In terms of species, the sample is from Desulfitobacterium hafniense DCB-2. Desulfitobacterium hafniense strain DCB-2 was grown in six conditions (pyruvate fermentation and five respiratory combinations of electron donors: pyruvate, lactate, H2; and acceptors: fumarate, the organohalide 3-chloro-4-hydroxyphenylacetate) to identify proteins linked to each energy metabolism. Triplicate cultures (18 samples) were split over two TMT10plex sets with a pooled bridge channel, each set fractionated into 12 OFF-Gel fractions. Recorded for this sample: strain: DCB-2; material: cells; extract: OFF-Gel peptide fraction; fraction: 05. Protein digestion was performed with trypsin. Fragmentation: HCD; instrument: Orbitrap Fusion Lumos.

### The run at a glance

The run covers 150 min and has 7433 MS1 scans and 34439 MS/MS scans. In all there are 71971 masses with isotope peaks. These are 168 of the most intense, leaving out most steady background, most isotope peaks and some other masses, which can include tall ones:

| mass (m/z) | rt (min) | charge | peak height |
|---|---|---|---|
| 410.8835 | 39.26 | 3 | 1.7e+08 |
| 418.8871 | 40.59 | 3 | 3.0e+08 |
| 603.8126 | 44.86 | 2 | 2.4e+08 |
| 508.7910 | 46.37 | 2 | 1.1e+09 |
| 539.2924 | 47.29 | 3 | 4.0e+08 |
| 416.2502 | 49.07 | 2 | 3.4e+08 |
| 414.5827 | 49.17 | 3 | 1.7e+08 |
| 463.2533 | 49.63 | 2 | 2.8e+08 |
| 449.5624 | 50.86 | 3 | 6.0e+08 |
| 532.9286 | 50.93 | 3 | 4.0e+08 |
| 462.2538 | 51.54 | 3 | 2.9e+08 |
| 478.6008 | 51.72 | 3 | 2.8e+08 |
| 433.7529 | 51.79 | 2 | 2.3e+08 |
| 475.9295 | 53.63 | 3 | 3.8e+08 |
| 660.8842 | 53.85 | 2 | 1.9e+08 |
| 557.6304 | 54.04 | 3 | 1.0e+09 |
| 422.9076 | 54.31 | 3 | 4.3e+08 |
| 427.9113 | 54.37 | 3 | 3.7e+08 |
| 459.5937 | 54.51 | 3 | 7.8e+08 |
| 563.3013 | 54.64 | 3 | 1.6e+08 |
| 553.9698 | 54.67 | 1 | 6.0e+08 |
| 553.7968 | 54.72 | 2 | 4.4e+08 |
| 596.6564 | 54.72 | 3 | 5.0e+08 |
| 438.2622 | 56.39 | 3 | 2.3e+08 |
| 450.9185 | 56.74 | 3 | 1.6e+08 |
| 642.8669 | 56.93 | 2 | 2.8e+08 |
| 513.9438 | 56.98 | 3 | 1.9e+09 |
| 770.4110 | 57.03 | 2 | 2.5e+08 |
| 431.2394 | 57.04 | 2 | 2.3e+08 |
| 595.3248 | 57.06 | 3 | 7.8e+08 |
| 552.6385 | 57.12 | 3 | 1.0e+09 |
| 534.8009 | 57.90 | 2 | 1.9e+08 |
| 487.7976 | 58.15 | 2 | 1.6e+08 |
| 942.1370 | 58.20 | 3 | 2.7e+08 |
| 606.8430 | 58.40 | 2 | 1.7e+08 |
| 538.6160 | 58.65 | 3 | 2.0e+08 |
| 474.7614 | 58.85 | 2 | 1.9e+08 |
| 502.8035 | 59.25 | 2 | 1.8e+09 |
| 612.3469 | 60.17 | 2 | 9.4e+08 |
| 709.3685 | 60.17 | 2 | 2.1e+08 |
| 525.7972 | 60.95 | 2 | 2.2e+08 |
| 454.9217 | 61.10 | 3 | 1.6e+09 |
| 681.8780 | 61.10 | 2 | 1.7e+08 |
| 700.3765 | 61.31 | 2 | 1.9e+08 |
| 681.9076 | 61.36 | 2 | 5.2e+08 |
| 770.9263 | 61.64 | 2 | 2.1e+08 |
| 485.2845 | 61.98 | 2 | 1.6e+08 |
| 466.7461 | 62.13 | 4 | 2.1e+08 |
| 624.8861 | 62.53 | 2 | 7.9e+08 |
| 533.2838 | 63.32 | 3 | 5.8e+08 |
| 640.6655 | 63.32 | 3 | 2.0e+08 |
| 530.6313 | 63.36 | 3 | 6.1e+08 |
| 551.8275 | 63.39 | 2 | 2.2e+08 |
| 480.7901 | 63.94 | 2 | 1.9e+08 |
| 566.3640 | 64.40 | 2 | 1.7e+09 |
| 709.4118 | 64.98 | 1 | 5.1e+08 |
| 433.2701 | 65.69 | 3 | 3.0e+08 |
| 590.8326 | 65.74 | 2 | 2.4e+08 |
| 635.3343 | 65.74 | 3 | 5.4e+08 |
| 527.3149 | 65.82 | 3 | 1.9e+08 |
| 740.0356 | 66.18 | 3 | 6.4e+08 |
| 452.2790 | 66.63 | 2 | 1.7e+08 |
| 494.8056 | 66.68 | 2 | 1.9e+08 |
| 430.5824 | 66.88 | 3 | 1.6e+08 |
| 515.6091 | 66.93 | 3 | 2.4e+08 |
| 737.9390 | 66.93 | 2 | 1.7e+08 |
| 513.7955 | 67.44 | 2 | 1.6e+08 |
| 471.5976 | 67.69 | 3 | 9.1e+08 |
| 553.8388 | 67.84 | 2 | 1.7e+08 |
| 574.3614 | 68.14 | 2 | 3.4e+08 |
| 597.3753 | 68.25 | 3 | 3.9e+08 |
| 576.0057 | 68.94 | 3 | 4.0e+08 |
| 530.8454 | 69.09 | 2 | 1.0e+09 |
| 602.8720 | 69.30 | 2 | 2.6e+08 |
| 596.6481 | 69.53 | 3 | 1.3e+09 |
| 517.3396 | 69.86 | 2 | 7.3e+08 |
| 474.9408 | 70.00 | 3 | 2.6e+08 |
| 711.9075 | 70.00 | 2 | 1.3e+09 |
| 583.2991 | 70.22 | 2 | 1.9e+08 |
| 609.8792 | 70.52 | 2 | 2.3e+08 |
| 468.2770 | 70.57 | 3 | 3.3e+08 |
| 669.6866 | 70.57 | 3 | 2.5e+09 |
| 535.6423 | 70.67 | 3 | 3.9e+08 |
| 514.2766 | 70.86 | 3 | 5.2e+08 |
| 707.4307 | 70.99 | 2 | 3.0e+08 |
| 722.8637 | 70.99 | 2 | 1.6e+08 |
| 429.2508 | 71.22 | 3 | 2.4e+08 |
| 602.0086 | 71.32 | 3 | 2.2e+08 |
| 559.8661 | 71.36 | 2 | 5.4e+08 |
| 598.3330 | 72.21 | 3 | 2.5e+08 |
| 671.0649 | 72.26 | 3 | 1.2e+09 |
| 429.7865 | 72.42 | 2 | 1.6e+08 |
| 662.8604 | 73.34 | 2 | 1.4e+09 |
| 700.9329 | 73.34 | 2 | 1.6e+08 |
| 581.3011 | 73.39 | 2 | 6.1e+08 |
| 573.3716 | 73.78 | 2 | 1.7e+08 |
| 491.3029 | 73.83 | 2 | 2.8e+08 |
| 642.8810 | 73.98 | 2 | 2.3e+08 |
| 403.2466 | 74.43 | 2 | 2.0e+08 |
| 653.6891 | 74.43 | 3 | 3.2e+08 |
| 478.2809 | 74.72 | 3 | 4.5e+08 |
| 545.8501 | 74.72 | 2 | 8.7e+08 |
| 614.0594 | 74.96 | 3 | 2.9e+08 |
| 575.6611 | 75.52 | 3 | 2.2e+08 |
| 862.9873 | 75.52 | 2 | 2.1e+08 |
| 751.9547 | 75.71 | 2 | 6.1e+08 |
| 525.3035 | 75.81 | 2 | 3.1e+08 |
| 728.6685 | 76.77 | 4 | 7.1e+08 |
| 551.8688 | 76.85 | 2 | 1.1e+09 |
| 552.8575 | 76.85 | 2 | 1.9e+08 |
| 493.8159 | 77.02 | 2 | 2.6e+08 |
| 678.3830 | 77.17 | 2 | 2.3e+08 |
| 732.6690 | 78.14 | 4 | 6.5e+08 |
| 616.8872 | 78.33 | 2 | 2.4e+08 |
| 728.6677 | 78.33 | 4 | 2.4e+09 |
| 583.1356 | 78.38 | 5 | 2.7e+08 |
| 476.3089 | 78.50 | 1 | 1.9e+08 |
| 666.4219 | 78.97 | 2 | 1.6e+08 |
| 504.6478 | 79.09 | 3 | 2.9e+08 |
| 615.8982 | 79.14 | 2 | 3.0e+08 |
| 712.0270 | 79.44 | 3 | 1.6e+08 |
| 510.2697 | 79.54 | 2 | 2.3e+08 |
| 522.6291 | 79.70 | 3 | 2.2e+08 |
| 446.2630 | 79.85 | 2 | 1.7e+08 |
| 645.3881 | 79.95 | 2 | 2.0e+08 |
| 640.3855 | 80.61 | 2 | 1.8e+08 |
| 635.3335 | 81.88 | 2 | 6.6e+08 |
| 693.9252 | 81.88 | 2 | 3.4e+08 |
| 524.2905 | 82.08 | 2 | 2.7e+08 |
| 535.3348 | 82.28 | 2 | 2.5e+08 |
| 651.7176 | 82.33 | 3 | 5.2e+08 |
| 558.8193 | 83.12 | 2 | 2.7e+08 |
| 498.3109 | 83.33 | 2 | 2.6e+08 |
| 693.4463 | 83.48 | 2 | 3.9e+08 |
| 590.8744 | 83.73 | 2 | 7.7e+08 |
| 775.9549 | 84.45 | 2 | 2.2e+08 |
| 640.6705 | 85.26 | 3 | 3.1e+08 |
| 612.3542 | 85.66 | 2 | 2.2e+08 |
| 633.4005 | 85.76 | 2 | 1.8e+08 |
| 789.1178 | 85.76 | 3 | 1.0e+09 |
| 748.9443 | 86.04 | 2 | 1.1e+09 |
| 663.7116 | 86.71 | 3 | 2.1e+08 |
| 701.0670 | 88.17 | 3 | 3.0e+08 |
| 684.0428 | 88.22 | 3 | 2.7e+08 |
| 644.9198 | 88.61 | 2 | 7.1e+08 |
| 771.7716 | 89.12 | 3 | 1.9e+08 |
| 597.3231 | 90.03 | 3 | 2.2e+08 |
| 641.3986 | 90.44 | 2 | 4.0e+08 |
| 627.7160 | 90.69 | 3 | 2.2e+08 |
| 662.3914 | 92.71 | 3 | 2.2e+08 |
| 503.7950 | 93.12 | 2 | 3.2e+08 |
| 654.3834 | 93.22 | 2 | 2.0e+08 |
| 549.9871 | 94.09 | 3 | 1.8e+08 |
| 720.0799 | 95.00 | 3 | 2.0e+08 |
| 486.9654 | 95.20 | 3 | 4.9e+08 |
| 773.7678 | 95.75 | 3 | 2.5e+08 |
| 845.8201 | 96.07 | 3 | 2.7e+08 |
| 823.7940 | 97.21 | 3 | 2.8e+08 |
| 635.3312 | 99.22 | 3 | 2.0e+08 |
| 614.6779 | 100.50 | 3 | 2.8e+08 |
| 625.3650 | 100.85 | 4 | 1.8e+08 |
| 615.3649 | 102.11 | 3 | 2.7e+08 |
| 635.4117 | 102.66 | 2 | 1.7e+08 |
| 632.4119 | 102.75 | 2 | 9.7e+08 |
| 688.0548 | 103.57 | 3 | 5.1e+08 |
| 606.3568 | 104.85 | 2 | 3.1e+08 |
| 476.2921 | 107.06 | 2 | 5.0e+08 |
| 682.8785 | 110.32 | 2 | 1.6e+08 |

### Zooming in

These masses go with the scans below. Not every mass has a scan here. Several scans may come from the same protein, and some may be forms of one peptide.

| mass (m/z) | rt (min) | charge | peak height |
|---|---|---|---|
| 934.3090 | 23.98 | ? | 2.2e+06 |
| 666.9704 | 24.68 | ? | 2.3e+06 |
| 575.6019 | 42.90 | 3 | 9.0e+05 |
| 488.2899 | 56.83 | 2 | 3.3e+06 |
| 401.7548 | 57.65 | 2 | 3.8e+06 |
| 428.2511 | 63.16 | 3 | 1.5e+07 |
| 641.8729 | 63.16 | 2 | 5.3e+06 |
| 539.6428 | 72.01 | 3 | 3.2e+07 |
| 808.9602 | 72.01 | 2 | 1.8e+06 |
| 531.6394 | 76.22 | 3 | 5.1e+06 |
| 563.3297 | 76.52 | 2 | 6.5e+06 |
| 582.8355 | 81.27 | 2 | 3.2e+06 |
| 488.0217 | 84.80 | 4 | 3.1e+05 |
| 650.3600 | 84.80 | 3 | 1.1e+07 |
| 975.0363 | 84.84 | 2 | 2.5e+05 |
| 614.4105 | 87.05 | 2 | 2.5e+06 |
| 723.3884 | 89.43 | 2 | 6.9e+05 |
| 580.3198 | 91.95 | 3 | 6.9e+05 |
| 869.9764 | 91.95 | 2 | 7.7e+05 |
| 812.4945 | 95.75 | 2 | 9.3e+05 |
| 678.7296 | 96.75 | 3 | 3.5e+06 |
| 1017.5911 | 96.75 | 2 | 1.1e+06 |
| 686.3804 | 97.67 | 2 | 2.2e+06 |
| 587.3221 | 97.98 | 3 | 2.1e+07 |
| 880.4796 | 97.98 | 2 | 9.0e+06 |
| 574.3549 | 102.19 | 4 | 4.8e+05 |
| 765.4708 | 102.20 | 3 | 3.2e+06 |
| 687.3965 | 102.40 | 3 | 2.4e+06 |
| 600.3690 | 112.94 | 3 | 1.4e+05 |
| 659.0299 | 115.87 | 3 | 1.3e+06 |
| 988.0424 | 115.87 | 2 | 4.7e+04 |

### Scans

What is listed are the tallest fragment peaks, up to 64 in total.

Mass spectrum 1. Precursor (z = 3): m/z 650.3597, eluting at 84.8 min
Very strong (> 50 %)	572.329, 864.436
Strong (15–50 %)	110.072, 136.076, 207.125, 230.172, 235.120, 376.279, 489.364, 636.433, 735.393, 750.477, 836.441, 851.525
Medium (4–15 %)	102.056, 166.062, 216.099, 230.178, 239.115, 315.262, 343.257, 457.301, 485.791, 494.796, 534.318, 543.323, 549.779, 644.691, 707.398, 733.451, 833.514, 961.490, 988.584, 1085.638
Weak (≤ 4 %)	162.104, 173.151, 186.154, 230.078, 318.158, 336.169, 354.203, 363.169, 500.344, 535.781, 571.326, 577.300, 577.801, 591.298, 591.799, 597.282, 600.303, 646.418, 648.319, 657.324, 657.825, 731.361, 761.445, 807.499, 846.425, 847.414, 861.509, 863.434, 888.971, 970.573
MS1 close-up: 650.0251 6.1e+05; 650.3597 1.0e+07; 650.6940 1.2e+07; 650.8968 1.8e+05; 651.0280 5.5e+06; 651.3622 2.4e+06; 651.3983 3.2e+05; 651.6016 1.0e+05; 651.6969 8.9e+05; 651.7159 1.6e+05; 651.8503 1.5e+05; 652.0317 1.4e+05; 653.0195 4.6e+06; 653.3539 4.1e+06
Assignment: (+229.16)-INDYEPHTNFLK(+229.16)
Estimated probability: 0.99
Fragment ions: 376.279 = y1, 489.364 = y2, 636.433 = y3, 750.477 = y4, 851.525 = y5, 988.584 = y6, 494.796 = y6^2+, 1085.638 = y7, 543.323 = y7^2+, 343.257 = b1, 457.301 = b2, 572.329 = b3, 735.393 = b4, 864.436 = b5, 961.490 = b6, 549.779 = b7^2+, 600.303 = b8^2+, 657.324 = b9^2+, 733.451 = y4-NH3, 833.514 = y5-H2O, 970.573 = y6-H2O, 485.791 = y6-H2O^2+, 534.318 = y7-H2O^2+, 846.425 = b5-H2O, 847.414 = b5-NH3, 591.298 = b8-H2O^2+, 648.319 = b9-H2O^2+, 315.262 = a1, 707.398 = a4, 836.441 = a5, 644.691 = precursor-NH3^3+, 207.125 = int. PH-CO, 216.099 = int. TN, 230.078 = int. ND, 235.120 = int. PH, 239.115 = int. HT, 318.158 = int. PHT-H2O, 336.169 = int. PHT, 363.169 = int. TNF, 597.282 = int. PHTNF, 102.056 = immonium E, 110.072 = immonium H, 136.076 = immonium Y, 230.172 = tag ion, 591.799 = b8-H2O^2+ iso1, 657.825 = b9^2+ iso1

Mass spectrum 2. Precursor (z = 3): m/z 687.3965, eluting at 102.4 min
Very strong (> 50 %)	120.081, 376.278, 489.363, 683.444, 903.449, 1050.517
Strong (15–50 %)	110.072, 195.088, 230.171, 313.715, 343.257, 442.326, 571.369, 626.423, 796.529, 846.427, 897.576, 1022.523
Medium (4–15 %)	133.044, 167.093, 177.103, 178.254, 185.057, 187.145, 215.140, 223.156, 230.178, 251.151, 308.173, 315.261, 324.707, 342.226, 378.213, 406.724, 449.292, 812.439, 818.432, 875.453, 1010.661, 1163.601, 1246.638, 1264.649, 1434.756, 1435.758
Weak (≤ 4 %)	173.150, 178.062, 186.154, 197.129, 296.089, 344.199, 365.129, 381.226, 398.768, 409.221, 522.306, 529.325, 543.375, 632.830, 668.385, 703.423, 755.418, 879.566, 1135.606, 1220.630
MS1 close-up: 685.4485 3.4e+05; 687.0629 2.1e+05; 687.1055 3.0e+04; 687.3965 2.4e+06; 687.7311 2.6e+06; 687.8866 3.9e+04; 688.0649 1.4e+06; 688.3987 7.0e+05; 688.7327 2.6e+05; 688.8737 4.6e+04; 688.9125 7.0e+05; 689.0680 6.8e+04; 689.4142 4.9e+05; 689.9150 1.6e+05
Assignment: (+229.16)-IVEDC(+57.02)GFLTIGHLK(+229.16)
Estimated probability: 0.99
Fragment ions: 376.278 = y1, 489.363 = y2, 626.423 = y3, 313.715 = y3^2+, 683.444 = y4, 342.226 = y4^2+, 796.529 = y5, 398.768 = y5^2+, 897.576 = y6, 449.292 = y6^2+, 1010.661 = y7, 343.257 = b1, 442.326 = b2, 571.369 = b3, 846.427 = b5, 903.449 = b6, 1050.517 = b7, 1163.601 = b8, 1264.649 = b9, 1434.756 = b11, 879.566 = y6-H2O, 668.385 = b4-H2O, 1246.638 = b9-H2O, 315.261 = a1, 543.375 = a3, 818.432 = a5, 875.453 = a6, 1022.523 = a7, 1135.606 = a8, 167.093 = int. GH-CO, 187.145 = int. LT-CO, 195.088 = int. GH, 197.129 = int. LT-H2O, 215.140 = int. LT, 223.156 = int. HL-CO, 251.151 = int. HL, 308.173 = int. IGH, 365.129 = int. C(+57.02)GF, 409.221 = int. TIGH, 110.072 = immonium H, 120.081 = immonium F, 133.044 = immonium C(cam), 230.171 = tag ion, 1435.758 = b11 iso1

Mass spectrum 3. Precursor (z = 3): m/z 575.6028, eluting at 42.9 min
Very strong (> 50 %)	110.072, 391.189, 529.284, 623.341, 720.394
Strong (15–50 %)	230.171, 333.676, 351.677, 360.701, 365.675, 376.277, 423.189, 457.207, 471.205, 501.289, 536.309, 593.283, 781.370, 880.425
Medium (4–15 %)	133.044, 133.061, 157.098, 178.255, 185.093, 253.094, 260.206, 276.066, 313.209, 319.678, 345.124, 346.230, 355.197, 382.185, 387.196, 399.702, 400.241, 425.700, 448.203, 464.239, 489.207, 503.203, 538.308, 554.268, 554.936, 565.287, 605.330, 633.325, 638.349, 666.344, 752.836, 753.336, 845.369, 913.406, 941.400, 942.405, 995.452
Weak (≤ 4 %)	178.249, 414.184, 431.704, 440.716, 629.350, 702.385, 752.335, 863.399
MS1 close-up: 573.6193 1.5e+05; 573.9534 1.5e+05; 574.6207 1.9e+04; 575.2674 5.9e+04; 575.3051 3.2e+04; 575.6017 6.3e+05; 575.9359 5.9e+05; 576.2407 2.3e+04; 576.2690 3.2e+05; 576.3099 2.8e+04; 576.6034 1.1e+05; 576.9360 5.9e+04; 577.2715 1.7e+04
Assignment: (+229.16)-M(+15.99)SEHDC(+57.02)PSC(+57.02)K(+229.16)
Estimated probability: 0.99
Fragment ions: 376.277 = y1, 536.309 = y2, 623.341 = y3, 720.394 = y4, 360.701 = y4^2+, 880.425 = y5, 440.716 = y5^2+, 995.452 = y6, 464.239 = b2, 593.283 = b3, 365.675 = b4^2+, 845.369 = b5, 423.189 = b5^2+, 503.203 = b6^2+, 605.330 = y3-H2O, 702.385 = y4-H2O, 863.399 = y5-NH3, 400.241 = b2-CH4SO, 529.284 = b3-CH4SO, 666.344 = b4-CH4SO, 781.370 = b5-CH4SO, 414.184 = b5-H2O^2+, 941.400 = b6-CH4SO, 565.287 = a3, 554.268 = precursor-CH4SO^3+, 157.098 = int. PS-CO, 185.093 = int. PS, 253.094 = int. HD, 276.066 = int. DC(+57.02), 345.124 = int. C(+57.02)PS, 110.072 = immonium H, 133.044 = immonium C(cam), 230.171 = tag ion, 942.405 = b6-CH4SO iso1

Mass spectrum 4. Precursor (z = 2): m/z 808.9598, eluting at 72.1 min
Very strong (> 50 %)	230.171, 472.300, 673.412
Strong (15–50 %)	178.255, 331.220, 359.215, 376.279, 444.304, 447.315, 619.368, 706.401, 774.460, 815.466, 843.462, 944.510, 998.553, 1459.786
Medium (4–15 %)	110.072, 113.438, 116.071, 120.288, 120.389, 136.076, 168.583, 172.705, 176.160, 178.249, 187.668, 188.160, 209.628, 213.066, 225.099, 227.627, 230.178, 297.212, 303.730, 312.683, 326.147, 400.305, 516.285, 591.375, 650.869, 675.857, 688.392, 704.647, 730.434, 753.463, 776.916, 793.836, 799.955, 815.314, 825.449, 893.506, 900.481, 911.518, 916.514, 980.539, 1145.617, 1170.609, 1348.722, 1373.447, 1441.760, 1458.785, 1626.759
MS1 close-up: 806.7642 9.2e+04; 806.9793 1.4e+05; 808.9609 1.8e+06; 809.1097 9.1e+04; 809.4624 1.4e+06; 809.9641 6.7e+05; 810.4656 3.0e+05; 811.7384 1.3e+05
Assignment: (+229.16)-ELFSHTPEAK(+229.16)
Estimated probability: 0.99
Fragment ions: 376.279 = y1, 447.315 = y2, 673.412 = y4, 774.460 = y5, 911.518 = y6, 998.553 = y7, 1145.617 = y8, 359.215 = b1, 472.300 = b2, 619.368 = b3, 706.401 = b4, 843.462 = b5, 944.510 = b6, 1170.609 = b8, 893.506 = y6-H2O, 980.539 = y7-H2O, 688.392 = b4-H2O, 825.449 = b5-H2O, 331.220 = a1, 444.304 = a2, 591.375 = a3, 815.466 = a5, 916.514 = a6, 799.955 = precursor-H2O^2+, 225.099 = int. SH, 326.147 = int. SHT, 110.072 = immonium H, 230.171 = tag ion

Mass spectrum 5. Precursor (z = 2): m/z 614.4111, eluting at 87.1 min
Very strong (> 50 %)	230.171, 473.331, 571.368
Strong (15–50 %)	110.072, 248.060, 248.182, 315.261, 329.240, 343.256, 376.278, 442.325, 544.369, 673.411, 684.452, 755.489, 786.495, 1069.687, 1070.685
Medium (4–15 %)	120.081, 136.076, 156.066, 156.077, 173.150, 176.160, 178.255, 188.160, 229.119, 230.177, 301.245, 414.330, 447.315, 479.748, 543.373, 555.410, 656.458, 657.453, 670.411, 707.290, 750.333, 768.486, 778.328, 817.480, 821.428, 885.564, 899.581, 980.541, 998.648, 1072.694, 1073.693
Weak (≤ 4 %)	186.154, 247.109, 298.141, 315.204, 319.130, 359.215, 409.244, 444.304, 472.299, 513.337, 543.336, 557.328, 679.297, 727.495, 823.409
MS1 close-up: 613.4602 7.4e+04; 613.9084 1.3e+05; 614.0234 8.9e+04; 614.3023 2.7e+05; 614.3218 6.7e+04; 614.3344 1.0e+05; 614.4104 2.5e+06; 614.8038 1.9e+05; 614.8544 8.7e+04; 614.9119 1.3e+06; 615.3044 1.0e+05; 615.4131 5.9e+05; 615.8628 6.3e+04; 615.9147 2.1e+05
Assignment: (+229.16)-LVEIAPK(+229.16)
Estimated probability: 0.99
Fragment ions: 376.278 = y1, 473.331 = y2, 544.369 = y3, 657.453 = y4, 786.495 = y5, 885.564 = y6, 343.256 = b1, 442.325 = b2, 571.368 = b3, 684.452 = b4, 755.489 = b5, 768.486 = y5-H2O, 315.261 = a1, 414.330 = a2, 543.373 = a3, 656.458 = a4, 727.495 = a5, 229.119 = int. VE, 230.171 = tag ion

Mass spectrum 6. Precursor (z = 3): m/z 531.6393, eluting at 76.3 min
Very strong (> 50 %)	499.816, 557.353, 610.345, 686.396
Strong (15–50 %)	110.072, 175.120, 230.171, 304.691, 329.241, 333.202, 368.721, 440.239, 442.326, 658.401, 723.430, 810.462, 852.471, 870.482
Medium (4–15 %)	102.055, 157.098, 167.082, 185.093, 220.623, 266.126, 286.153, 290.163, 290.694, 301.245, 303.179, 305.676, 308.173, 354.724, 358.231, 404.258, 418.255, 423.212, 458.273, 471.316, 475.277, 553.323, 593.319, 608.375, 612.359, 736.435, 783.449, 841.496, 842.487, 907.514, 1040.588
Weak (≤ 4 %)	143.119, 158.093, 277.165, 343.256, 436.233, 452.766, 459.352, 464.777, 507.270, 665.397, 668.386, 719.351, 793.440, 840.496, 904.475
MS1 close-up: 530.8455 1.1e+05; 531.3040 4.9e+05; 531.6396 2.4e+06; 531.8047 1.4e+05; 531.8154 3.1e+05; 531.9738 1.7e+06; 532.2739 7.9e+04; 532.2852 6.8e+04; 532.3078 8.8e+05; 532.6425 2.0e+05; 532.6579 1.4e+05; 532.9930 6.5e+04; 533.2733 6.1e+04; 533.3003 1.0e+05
Assignment: (+229.16)-VLDEPSIGLHQR
Estimated probability: 0.99
Fragment ions: 175.120 = y1, 303.179 = y2, 440.239 = y3, 220.623 = y3^2+, 553.323 = y4, 277.165 = y4^2+, 610.345 = y5, 305.676 = y5^2+, 723.430 = y6, 810.462 = y7, 907.514 = y8, 329.241 = b1, 442.326 = b2, 557.353 = b3, 686.396 = b4, 783.449 = b5, 870.482 = b6, 1040.588 = b8, 158.093 = y1-NH3, 286.153 = y2-NH3, 423.212 = y3-NH3, 593.319 = y5-NH3, 793.440 = y7-NH3, 668.386 = b4-H2O, 852.471 = b6-H2O, 301.245 = a1, 658.401 = a4, 842.487 = a6, 157.098 = int. PS-CO, 167.082 = int. PS-H2O, 185.093 = int. PS, 266.126 = int. HQ, 308.173 = int. GLH, 436.233 = int. GLHQ, 102.055 = immonium E, 110.072 = immonium H, 230.171 = tag ion

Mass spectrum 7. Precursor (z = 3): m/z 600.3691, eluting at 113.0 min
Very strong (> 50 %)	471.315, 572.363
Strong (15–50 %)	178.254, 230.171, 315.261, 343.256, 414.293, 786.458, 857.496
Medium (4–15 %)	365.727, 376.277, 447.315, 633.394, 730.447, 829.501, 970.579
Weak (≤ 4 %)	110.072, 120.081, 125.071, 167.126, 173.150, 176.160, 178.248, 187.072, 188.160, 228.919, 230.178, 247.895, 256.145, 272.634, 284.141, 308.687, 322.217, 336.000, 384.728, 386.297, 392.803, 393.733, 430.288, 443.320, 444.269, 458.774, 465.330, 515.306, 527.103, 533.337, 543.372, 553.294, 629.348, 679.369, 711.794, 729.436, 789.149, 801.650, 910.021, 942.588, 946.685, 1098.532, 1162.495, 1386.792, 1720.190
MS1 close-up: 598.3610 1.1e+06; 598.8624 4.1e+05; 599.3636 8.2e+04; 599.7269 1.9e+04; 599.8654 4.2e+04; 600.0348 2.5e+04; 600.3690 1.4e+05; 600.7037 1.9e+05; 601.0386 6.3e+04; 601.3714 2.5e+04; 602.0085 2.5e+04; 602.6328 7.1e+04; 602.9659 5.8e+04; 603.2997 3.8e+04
Assignment: (+229.16)-LSLGEGAIVPWAK(+229.16)
Estimated probability: 0.99
Fragment ions: 376.277 = y1, 447.315 = y2, 633.394 = y3, 730.447 = y4, 365.727 = y4^2+, 343.256 = b1, 430.288 = b2, 543.372 = b3, 729.436 = b5, 786.458 = b6, 857.496 = b7, 970.579 = b8, 308.687 = y3-NH3^2+, 315.261 = a1, 829.501 = a7, 942.588 = a8, 230.171 = tag ion

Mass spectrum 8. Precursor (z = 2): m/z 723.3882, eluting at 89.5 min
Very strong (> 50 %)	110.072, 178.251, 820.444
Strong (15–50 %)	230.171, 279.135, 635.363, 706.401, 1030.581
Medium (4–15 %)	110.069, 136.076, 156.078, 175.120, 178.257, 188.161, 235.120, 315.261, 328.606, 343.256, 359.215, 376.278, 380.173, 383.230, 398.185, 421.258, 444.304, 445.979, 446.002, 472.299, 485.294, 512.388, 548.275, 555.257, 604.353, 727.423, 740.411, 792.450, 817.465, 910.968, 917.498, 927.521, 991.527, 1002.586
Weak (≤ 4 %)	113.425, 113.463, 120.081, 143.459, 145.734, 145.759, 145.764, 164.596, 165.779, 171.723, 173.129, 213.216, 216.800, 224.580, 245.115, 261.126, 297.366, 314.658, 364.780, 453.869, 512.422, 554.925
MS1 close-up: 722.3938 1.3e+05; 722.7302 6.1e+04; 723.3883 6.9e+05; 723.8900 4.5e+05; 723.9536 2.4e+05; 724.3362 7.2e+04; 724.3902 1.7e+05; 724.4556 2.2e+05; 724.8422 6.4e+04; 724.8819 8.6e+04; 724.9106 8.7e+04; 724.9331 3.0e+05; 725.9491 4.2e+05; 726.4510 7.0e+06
Assignment: (+229.16)-ELYANPLHPY
Estimated probability: 0.99
Fragment ions: 279.135 = y2, 359.215 = b1, 472.299 = b2, 635.363 = b3, 706.401 = b4, 820.444 = b5, 917.498 = b6, 1030.581 = b7, 261.126 = y2-H2O, 398.185 = y3-H2O, 444.304 = a2, 792.450 = a5, 1002.586 = a7, 235.120 = int. HP, 110.072 = immonium H, 136.076 = immonium Y, 230.171 = tag ion

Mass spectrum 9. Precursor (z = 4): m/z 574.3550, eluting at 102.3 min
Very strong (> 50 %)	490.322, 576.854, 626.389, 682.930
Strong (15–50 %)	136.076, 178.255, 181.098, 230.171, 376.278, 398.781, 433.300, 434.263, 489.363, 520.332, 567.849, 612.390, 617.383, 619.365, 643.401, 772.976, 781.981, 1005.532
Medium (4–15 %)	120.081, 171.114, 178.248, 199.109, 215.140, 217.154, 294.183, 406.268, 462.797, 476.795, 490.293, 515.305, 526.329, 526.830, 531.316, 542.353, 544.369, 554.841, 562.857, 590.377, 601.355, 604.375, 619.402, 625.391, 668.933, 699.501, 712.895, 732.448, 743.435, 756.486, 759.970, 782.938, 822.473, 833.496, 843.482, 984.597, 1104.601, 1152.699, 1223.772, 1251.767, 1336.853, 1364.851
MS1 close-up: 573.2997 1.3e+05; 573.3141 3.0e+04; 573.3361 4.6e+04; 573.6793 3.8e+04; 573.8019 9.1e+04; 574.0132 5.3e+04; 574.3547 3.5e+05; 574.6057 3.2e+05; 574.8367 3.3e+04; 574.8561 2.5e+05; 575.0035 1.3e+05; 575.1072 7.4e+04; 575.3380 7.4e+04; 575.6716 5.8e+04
Assignment: (+229.16)-GIDRPAIVTVLPTLEGGK(+229.16)
Estimated probability: 0.99
Fragment ions: 376.278 = y1, 433.300 = y2, 217.154 = y2^2+, 490.322 = y3, 619.365 = y4, 732.448 = y5, 833.496 = y6, 515.305 = b3, 476.795 = b7^2+, 526.329 = b8^2+, 1152.699 = b9, 576.854 = b9^2+, 1251.767 = b10, 626.389 = b10^2+, 1364.851 = b11, 682.930 = b11^2+, 781.981 = b13^2+, 601.355 = y4-H2O, 822.473 = b6-NH3, 567.849 = b9-H2O^2+, 617.383 = b10-H2O^2+, 772.976 = b13-H2O^2+, 1223.772 = a10, 1336.853 = a11, 171.114 = int. PT-CO, 181.098 = int. PT-H2O, 199.109 = int. PT, 215.140 = int. TL, 230.171 = tag ion, 526.830 = b8^2+ iso1
Probable co-eluting peptide: (+229.16)-IM(+15.99)PGVFDVVSGK(+229.16) [z=3] - 490.293 = b2, 520.332 = y3, 619.402 = y4, 743.435 = b5, 1005.532 = b7, 1104.601 = b8

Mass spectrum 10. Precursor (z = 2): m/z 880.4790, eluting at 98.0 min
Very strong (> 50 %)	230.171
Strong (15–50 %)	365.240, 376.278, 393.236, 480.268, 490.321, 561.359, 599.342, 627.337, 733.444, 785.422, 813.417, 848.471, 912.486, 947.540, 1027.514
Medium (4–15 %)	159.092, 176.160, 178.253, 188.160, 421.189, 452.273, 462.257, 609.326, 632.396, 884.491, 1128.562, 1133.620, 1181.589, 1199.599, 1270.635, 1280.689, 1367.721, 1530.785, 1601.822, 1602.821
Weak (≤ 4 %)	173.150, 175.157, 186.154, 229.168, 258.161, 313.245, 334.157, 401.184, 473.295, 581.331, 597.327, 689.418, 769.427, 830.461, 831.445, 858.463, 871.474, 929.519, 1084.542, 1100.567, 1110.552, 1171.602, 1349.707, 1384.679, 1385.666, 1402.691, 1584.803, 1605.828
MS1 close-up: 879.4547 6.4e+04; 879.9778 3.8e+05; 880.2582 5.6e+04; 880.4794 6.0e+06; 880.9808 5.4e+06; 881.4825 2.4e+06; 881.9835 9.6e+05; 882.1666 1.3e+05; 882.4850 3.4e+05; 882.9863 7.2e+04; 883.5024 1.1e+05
Assignment: (+229.16)-YSFWVDTAANK(+229.16)
Estimated probability: 0.99
Fragment ions: 376.278 = y1, 490.321 = y2, 561.359 = y3, 632.396 = y4, 733.444 = y5, 848.471 = y6, 947.540 = y7, 1133.620 = y8, 1280.689 = y9, 1367.721 = y10, 393.236 = b1, 480.268 = b2, 627.337 = b3, 813.417 = b4, 912.486 = b5, 1027.514 = b6, 1128.562 = b7, 1199.599 = b8, 1270.635 = b9, 1384.679 = b10, 473.295 = y2-NH3, 830.461 = y6-H2O, 831.445 = y6-NH3, 1349.707 = y10-H2O, 462.257 = b2-H2O, 609.326 = b3-H2O, 1110.552 = b7-H2O, 1181.589 = b8-H2O, 365.240 = a1, 452.273 = a2, 599.342 = a3, 785.422 = a4, 884.491 = a5, 1100.567 = a7, 1171.602 = a8, 871.474 = precursor-H2O^2+, 334.157 = int. FW, 401.184 = int. WVD, 421.189 = int. SFW, 159.092 = immonium W, 230.171 = tag ion

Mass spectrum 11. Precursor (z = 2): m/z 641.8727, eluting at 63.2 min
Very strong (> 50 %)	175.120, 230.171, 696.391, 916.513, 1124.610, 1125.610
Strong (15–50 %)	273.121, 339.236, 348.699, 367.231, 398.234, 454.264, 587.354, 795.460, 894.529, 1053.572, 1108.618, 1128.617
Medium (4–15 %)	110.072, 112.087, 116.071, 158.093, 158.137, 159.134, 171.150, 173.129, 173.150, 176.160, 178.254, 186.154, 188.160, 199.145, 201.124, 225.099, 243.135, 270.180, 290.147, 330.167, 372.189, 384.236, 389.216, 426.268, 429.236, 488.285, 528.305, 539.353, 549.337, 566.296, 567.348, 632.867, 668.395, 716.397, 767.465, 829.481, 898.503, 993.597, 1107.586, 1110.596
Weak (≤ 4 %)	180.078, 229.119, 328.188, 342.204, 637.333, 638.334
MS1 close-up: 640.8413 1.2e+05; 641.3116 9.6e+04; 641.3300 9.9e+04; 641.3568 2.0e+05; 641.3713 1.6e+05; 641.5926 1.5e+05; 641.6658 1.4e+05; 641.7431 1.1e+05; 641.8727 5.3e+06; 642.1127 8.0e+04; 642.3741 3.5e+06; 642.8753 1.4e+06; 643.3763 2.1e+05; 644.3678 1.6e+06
Assignment: (+229.16)-HSIEVVVDR
Estimated probability: 0.99
Fragment ions: 175.120 = y1, 290.147 = y2, 389.216 = y3, 488.285 = y4, 587.354 = y5, 716.397 = y6, 829.481 = y7, 916.513 = y8, 367.231 = b1, 454.264 = b2, 567.348 = b3, 696.391 = b4, 348.699 = b4^2+, 795.460 = b5, 398.234 = b5^2+, 894.529 = b6, 993.597 = b7, 1108.618 = b8, 158.093 = y1-NH3, 273.121 = y2-NH3, 372.189 = y3-NH3, 898.503 = y8-H2O, 549.337 = b3-H2O, 339.236 = a1, 426.268 = a2, 539.353 = a3, 668.395 = a4, 767.465 = a5, 632.867 = precursor-H2O^2+, 171.150 = int. VV-CO, 173.129 = int. SI-CO, 199.145 = int. VV, 201.124 = int. SI, 229.119 = int. EV, 243.135 = int. IE, 328.188 = int. EVV, 330.167 = int. SIE, 342.204 = int. IEV, 429.236 = int. SIEV, 110.072 = immonium H, 112.087 = immonium R-NH3, 230.171 = tag ion

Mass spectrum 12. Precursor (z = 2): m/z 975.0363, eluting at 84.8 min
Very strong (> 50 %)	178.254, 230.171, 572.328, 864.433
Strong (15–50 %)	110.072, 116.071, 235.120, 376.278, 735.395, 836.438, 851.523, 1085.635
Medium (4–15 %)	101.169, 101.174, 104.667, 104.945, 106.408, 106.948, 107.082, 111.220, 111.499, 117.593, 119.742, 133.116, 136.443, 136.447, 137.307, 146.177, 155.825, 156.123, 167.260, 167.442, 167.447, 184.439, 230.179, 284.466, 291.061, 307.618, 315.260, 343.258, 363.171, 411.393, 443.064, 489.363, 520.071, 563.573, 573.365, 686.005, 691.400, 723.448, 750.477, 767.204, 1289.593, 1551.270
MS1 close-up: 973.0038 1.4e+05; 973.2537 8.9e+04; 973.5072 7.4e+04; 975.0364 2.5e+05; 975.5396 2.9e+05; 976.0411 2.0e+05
Same neutral mass as scan 1, in a different charge state and at about the same time. Recurring here: scan 1's b3, b4, b5, y1, y2, y4, y5 and y7.
Assignment: (+229.16)-INDYEPHTNFLK(+229.16)
Estimated probability: 0.99
Fragment ions: 376.278 = y1, 489.363 = y2, 750.477 = y4, 851.523 = y5, 1085.635 = y7, 343.258 = b1, 572.328 = b3, 735.395 = b4, 864.433 = b5, 315.260 = a1, 836.438 = a5, 363.171 = int. TNF, 110.072 = immonium H, 230.171 = tag ion

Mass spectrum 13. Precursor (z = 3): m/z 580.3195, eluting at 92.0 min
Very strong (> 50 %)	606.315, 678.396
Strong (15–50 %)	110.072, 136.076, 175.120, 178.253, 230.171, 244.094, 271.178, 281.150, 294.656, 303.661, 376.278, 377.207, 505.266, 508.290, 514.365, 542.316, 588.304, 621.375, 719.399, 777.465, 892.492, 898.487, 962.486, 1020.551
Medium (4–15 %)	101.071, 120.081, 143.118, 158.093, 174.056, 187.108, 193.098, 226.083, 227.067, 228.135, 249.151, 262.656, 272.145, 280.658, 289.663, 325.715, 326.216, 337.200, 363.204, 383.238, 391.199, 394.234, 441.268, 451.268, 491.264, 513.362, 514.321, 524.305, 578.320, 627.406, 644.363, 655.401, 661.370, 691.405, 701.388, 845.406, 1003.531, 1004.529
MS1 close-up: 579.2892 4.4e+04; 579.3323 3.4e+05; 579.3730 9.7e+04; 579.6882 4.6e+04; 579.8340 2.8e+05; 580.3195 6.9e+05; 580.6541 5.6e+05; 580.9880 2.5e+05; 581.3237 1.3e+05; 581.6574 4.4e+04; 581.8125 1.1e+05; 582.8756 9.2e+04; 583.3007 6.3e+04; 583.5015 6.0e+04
Assignment: (+229.16)-M(+15.99)QTLQDVGLGYIR
Estimated probability: 0.99
Fragment ions: 175.120 = y1, 451.268 = y3, 508.290 = y4, 621.375 = y5, 678.396 = y6, 777.465 = y7, 892.492 = y8, 1020.551 = y9, 377.207 = b1, 505.266 = b2, 606.315 = b3, 719.399 = b4, 962.486 = b6, 158.093 = y1-NH3, 271.178 = y2-NH3, 491.264 = y4-NH3, 661.370 = y6-NH3, 1003.531 = y9-NH3, 441.268 = b2-CH4SO, 542.316 = b3-CH4SO, 588.304 = b3-H2O, 655.401 = b4-CH4SO, 701.388 = b4-H2O, 898.487 = b6-CH4SO, 578.320 = a3, 691.405 = a4, 228.135 = int. GLG, 244.094 = int. QD, 391.199 = int. GLGY, 101.071 = immonium Q, 136.076 = immonium Y, 230.171 = tag ion, 1004.529 = y9-NH3 iso1

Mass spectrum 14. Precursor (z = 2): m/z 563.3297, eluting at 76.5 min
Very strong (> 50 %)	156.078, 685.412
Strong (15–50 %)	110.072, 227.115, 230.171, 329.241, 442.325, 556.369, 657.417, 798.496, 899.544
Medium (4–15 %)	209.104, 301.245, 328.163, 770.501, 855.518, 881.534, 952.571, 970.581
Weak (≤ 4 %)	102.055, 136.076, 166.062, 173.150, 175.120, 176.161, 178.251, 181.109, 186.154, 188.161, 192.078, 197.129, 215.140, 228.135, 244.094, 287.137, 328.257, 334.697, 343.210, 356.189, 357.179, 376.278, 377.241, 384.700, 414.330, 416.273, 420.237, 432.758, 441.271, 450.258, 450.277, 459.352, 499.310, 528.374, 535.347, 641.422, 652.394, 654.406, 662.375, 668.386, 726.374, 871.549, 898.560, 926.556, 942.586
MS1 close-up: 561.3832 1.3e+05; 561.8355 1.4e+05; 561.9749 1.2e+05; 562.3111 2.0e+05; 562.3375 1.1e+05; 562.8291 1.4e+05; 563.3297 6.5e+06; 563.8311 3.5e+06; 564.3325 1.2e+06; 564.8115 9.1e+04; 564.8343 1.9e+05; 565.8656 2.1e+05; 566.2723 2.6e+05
Assignment: (+229.16)-VINEITAH
Estimated probability: 0.99
Fragment ions: 156.078 = y1, 227.115 = y2, 328.163 = y3, 329.241 = b1, 442.325 = b2, 556.369 = b3, 685.412 = b4, 798.496 = b5, 899.544 = b6, 970.581 = b7, 209.104 = y2-H2O, 668.386 = b4-NH3, 881.534 = b6-H2O, 952.571 = b7-H2O, 301.245 = a1, 414.330 = a2, 528.374 = a3, 657.417 = a4, 770.501 = a5, 871.549 = a6, 942.586 = a7, 197.129 = int. IT-H2O, 215.140 = int. IT, 228.135 = int. IN, 244.094 = int. NE, 357.179 = int. INE, 102.055 = immonium E, 110.072 = immonium H, 230.171 = tag ion

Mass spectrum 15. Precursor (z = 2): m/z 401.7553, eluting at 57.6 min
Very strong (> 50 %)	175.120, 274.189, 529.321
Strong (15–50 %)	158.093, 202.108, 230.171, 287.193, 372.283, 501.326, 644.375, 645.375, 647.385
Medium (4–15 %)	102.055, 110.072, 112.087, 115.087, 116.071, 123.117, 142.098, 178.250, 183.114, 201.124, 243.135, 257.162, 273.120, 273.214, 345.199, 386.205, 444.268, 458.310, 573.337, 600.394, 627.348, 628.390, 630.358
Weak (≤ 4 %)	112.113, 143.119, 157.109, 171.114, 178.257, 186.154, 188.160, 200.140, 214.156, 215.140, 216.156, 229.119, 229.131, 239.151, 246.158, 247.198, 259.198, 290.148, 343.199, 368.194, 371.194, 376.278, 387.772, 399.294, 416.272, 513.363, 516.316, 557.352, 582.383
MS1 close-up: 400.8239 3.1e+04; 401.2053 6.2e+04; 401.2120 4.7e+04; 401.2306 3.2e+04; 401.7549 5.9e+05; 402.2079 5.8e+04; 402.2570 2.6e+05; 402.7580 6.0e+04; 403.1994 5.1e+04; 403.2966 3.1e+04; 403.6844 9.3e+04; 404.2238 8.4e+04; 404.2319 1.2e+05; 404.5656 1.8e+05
Assignment: not identified

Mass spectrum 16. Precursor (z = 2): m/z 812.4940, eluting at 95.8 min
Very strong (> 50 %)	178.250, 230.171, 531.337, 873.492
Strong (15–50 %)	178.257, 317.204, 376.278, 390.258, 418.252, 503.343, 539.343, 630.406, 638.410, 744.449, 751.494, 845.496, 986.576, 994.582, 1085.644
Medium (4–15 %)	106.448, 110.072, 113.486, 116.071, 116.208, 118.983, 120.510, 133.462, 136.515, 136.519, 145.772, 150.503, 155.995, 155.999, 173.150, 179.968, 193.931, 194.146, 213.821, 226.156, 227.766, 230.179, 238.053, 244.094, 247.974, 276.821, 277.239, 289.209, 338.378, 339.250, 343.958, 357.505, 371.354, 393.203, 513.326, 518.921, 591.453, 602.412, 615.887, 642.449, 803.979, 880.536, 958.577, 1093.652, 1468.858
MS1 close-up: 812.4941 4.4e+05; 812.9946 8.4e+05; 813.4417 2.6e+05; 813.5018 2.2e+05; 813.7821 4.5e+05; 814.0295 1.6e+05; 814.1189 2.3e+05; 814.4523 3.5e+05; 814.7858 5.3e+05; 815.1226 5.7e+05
Assignment: (+229.16)-STLVNEIVYK(+229.16)
Estimated probability: 0.99
Fragment ions: 376.278 = y1, 539.343 = y2, 638.410 = y3, 751.494 = y4, 880.536 = y5, 994.582 = y6, 1093.652 = y7, 317.204 = b1, 418.252 = b2, 531.337 = b3, 630.406 = b4, 744.449 = b5, 873.492 = b6, 986.576 = b7, 1085.644 = b8, 513.326 = b3-H2O, 289.209 = a1, 390.258 = a2, 503.343 = a3, 602.412 = a4, 845.496 = a6, 958.577 = a7, 803.979 = precursor-NH3^2+, 244.094 = int. NE, 230.171 = tag ion

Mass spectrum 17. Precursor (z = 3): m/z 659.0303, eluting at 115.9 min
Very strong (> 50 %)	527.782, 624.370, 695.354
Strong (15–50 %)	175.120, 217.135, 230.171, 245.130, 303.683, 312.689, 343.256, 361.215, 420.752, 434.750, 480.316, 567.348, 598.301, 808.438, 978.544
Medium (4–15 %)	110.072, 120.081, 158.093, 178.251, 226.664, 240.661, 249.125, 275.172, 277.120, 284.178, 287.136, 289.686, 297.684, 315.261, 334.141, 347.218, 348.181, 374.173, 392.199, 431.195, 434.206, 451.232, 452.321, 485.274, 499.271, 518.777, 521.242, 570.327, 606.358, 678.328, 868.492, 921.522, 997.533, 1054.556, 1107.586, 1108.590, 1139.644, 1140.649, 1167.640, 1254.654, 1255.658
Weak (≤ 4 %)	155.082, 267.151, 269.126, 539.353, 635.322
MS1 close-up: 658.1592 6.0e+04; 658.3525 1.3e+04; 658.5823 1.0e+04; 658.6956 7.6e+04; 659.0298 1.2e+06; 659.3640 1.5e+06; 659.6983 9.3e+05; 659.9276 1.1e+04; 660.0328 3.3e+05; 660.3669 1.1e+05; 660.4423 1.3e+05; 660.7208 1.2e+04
Assignment: (+229.16)-IHSGPFEGLIPFFER
Estimated probability: 0.99
Fragment ions: 175.120 = y1, 451.232 = y3, 598.301 = y4, 695.354 = y5, 348.181 = y5^2+, 808.438 = y6, 921.522 = y7, 978.544 = y8, 1107.586 = y9, 1254.654 = y10, 343.256 = b1, 480.316 = b2, 240.661 = b2^2+, 567.348 = b3, 284.178 = b3^2+, 624.370 = b4, 312.689 = b4^2+, 361.215 = b5^2+, 868.492 = b6, 434.750 = b6^2+, 997.533 = b7, 499.271 = b7^2+, 1054.556 = b8, 527.782 = b8^2+, 1167.640 = b9, 158.093 = y1-NH3, 287.136 = y2-NH3, 434.206 = y3-NH3, 678.328 = y5-NH3, 275.172 = b3-H2O^2+, 606.358 = b4-H2O, 303.683 = b4-H2O^2+, 518.777 = b8-H2O^2+, 315.261 = a1, 452.321 = a2, 539.353 = a3, 1139.644 = a9, 155.082 = int. GP, 217.135 = int. PF-CO, 245.130 = int. PF, 249.125 = int. FE-CO, 277.120 = int. FE, 334.141 = int. FEG, 374.173 = int. PFE, 392.199 = int. PFF, 431.195 = int. GPFE, 521.242 = int. PFFE, 110.072 = immonium H, 120.081 = immonium F, 230.171 = tag ion, 1108.590 = y9 iso1, 1140.649 = a9 iso1, 1255.658 = y10 iso1

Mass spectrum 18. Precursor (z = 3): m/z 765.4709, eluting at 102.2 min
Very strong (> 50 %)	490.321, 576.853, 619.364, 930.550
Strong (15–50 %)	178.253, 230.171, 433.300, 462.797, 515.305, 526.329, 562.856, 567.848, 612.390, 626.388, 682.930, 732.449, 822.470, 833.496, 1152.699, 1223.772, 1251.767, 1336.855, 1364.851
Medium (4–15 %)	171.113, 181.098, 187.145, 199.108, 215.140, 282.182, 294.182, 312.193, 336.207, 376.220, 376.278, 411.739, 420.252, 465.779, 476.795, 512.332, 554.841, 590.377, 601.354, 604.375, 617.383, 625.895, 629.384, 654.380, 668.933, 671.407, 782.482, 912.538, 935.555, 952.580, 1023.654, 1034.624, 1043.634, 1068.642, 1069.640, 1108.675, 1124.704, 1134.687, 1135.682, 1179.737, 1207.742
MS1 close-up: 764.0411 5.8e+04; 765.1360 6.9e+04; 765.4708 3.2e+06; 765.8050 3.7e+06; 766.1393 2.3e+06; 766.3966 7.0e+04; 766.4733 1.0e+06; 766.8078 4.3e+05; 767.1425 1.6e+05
The same neutral mass as scan 9, at another charge and at about the same time. Shared peaks include that scan's b11, b11^2+, y1, y2, y3, y4, y5 and y6.
Assignment: (+229.16)-GIDRPAIVTVLPTLEGGK(+229.16)
Estimated probability: 0.99
Fragment ions: 376.278 = y1, 433.300 = y2, 490.321 = y3, 619.364 = y4, 732.449 = y5, 833.496 = y6, 930.550 = y7, 465.779 = y7^2+, 1043.634 = y8, 515.305 = b3, 671.407 = b4, 336.207 = b4^2+, 420.252 = b6^2+, 952.580 = b7, 476.795 = b7^2+, 526.329 = b8^2+, 1152.699 = b9, 576.853 = b9^2+, 1251.767 = b10, 626.388 = b10^2+, 1364.851 = b11, 682.930 = b11^2+, 601.354 = y4-H2O, 912.538 = y7-H2O, 562.856 = y9-H2O^2+, 654.380 = b4-NH3, 376.220 = b5-NH3^2+, 822.470 = b6-NH3, 411.739 = b6-NH3^2+, 935.555 = b7-NH3, 1034.624 = b8-NH3, 1134.687 = b9-H2O, 1135.682 = b9-NH3, 567.848 = b9-H2O^2+, 617.383 = b10-H2O^2+, 1124.704 = a9, 1223.772 = a10, 1336.855 = a11, 171.113 = int. PT-CO, 181.098 = int. PT-H2O, 187.145 = int. TL-CO, 199.108 = int. PT, 215.140 = int. TL, 282.182 = int. PAI, 294.182 = int. LPT-H2O, 312.193 = int. LPT, 230.171 = tag ion

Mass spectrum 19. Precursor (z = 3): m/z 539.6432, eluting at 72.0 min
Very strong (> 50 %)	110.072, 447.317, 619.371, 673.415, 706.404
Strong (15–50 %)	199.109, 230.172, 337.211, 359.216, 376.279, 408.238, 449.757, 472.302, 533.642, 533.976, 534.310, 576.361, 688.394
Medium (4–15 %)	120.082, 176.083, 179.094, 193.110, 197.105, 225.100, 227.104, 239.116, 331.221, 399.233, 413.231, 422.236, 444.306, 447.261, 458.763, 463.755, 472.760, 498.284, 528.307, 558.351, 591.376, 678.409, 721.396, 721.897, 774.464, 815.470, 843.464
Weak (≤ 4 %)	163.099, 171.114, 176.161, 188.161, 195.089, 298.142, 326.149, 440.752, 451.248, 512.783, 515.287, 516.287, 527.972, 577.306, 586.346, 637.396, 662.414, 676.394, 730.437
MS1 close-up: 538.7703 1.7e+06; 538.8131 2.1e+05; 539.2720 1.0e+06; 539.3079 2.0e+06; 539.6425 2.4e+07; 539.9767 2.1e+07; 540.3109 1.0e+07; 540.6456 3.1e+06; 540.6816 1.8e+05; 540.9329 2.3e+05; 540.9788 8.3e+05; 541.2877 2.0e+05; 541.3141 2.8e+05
Same neutral mass as scan 4, at another charge and at about the same time. The peaks in common include scan 4's b2, b3, b4, b5, y1, y2, y4 and y5.
Assignment: (+229.16)-ELFSHTPEAK(+229.16)
Estimated probability: 0.99
Fragment ions: 376.279 = y1, 447.317 = y2, 576.361 = y3, 673.415 = y4, 337.211 = y4^2+, 774.464 = y5, 359.216 = b1, 472.302 = b2, 619.371 = b3, 706.404 = b4, 843.464 = b5, 422.236 = b5^2+, 472.760 = b6^2+, 558.351 = y3-H2O, 447.261 = y6-H2O^2+, 688.394 = b4-H2O, 413.231 = b5-H2O^2+, 463.755 = b6-H2O^2+, 331.221 = a1, 444.306 = a2, 591.376 = a3, 678.409 = a4, 815.470 = a5, 533.642 = precursor-H2O^3+, 171.114 = int. TP-CO, 197.105 = int. SH-CO, 199.109 = int. TP, 225.100 = int. SH, 227.104 = int. PE, 239.116 = int. HT, 298.142 = int. PEA, 326.149 = int. SHT, 110.072 = immonium H, 120.082 = immonium F, 230.172 = tag ion, 533.976 = precursor-H2O^3+ iso1, 534.310 = precursor-H2O^3+ iso2

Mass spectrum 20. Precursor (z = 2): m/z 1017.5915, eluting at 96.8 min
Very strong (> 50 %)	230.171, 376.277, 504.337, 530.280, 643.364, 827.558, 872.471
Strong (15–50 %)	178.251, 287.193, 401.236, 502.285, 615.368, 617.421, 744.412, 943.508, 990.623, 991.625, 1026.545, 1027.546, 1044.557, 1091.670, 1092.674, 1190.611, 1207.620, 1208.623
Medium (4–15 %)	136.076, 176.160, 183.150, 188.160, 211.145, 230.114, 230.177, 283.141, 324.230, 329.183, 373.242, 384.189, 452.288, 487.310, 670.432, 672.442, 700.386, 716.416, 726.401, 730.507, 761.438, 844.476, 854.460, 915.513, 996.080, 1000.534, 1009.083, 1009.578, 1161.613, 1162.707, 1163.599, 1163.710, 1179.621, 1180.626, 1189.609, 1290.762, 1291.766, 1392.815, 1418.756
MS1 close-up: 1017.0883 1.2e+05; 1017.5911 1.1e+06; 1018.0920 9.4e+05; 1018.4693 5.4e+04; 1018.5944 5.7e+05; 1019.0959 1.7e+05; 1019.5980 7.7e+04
Assignment: (+229.16)-GNELTQATYPLLQK(+229.16)
Estimated probability: 0.99
Fragment ions: 376.277 = y1, 504.337 = y2, 617.421 = y3, 730.507 = y4, 827.558 = y5, 990.623 = y6, 1091.670 = y7, 1162.707 = y8, 1290.762 = y9, 287.193 = b1, 401.236 = b2, 530.280 = b3, 643.364 = b4, 744.412 = b5, 872.471 = b6, 943.508 = b7, 1044.557 = b8, 1207.620 = b9, 487.310 = y2-NH3, 726.401 = b5-H2O, 854.460 = b6-H2O, 1026.545 = b8-H2O, 1189.609 = b9-H2O, 373.242 = a2, 502.285 = a3, 615.368 = a4, 716.416 = a5, 844.476 = a6, 915.513 = a7, 1179.621 = a9, 1009.083 = precursor-NH3^2+, 183.150 = int. PL-CO, 211.145 = int. PL, 230.114 = int. TQ, 324.230 = int. PLL, 452.288 = int. PLLQ, 136.076 = immonium Y, 230.171 = tag ion, 1009.578 = precursor-NH3^2+ iso1, 1027.546 = b8-H2O iso1, 1092.674 = y7 iso1, 1163.710 = y8 iso1, 1291.766 = y9 iso1

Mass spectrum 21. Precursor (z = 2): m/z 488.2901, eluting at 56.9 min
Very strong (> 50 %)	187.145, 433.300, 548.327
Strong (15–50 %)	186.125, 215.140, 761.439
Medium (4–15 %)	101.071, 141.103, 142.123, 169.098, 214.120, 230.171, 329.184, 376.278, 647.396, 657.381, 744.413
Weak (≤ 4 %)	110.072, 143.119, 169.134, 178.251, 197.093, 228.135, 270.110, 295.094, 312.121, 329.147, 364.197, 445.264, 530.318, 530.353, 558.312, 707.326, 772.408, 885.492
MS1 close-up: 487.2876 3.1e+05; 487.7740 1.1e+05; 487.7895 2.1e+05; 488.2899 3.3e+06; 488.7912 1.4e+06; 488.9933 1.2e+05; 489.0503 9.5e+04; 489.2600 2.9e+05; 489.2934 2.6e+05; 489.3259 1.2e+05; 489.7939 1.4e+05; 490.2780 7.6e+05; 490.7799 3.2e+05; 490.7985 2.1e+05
Assignment: TINVDGK(+229.16)
Estimated probability: 0.98
Fragment ions: 376.278 = y1, 433.300 = y2, 548.327 = y3, 647.396 = y4, 761.439 = y5, 215.140 = b2, 329.184 = b3, 530.318 = y3-H2O, 744.413 = y5-NH3, 187.145 = a2, 186.125 = int. NV-CO, 214.120 = int. NV, 228.135 = int. IN, 329.147 = int. NVD, 230.171 = tag ion

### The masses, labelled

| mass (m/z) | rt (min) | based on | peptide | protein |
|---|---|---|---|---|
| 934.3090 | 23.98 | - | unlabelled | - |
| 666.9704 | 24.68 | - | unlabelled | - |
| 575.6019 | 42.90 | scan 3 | (+229.16)-M(+15.99)SEHDC(+57.02)PSC(+57.02)K(+229.16) | uvrA |
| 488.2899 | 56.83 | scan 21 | TINVDGK(+229.16) | rplW |
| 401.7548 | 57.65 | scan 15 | unlabelled | - |
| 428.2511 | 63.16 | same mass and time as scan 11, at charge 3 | (+229.16)-HSIEVVVDR | uvrA |
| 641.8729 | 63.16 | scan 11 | (+229.16)-HSIEVVVDR | uvrA |
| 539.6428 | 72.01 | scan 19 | (+229.16)-ELFSHTPEAK(+229.16) | uvrA |
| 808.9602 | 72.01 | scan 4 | (+229.16)-ELFSHTPEAK(+229.16) | uvrA |
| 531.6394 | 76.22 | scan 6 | (+229.16)-VLDEPSIGLHQR | uvrA |
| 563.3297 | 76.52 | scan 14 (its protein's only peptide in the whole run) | (+229.16)-VINEITAH | DNA topoisomerase (B8G1K2) (rests on one peptide) |
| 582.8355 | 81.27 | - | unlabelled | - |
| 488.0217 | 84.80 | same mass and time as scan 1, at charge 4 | (+229.16)-INDYEPHTNFLK(+229.16) | Extracellular solute-binding protein family 5 (B8G0Y5) |
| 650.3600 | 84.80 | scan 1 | (+229.16)-INDYEPHTNFLK(+229.16) | Extracellular solute-binding protein family 5 (B8G0Y5) |
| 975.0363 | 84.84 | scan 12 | (+229.16)-INDYEPHTNFLK(+229.16) | Extracellular solute-binding protein family 5 (B8G0Y5) |
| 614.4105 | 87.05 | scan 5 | (+229.16)-LVEIAPK(+229.16) | Oligopeptide/dipeptide ABC transporter, ATPase subunit (B8G201) |
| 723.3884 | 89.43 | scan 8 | (+229.16)-ELYANPLHPY | Oligopeptide/dipeptide ABC transporter, ATPase subunit (B8G201) |
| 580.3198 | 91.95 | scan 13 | (+229.16)-M(+15.99)QTLQDVGLGYIR | uvrA |
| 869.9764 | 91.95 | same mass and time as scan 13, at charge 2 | (+229.16)-M(+15.99)QTLQDVGLGYIR | uvrA |
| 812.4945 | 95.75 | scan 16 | (+229.16)-STLVNEIVYK(+229.16) | uvrA |
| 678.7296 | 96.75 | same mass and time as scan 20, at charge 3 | (+229.16)-GNELTQATYPLLQK(+229.16) | plsX |
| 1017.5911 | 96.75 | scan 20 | (+229.16)-GNELTQATYPLLQK(+229.16) | plsX |
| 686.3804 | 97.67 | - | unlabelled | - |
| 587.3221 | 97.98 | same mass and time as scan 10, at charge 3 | (+229.16)-YSFWVDTAANK(+229.16) | rplW |
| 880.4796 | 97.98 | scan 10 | (+229.16)-YSFWVDTAANK(+229.16) | rplW |
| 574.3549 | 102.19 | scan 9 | (+229.16)-GIDRPAIVTVLPTLEGGK(+229.16) | plsX |
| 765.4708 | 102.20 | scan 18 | (+229.16)-GIDRPAIVTVLPTLEGGK(+229.16) | plsX |
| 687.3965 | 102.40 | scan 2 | (+229.16)-IVEDC(+57.02)GFLTIGHLK(+229.16) | Extracellular solute-binding protein family 5 (B8G0Y5) |
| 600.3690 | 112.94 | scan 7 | (+229.16)-LSLGEGAIVPWAK(+229.16) | uvrA |
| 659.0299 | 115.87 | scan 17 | (+229.16)-IHSGPFEGLIPFFER | uvrA |
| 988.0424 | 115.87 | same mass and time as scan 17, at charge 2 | (+229.16)-IHSGPFEGLIPFFER | uvrA |

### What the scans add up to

- Scans 1, 2 and 12: 2 peptides of Extracellular solute-binding protein family 5 (Dhaf_0337, B8G0Y5). These scans cover residues 397-408 and 478-491 of its 521 residues.
- Scans 3, 4, 6, 7, 11, 13, 16, 17 and 19: 8 peptides of UvrABC system protein A (uvrA, B8FYX7). These scans cover residues 200-208, 299-311, 369-383, 401-410, 511-522, 646-655, 712-721 and 809-821 of its 940 residues.
- Scans 5 and 8: 2 peptides of Oligopeptide/dipeptide ABC transporter, ATPase subunit (Dhaf_0457, B8G201). These scans cover residues 233-239 and 241-250 of its 321 residues.
- Scans 9, 18 and 20: 2 peptides of Phosphate acyltransferase (plsX, B8FRS7). These scans cover residues 118-135 and 185-198 of its 334 residues.
- Scans 10 and 21: 2 peptides of Large ribosomal subunit protein uL23 (rplW, B8G1W8). These scans cover residues 26-36 and 56-62 of its 95 residues.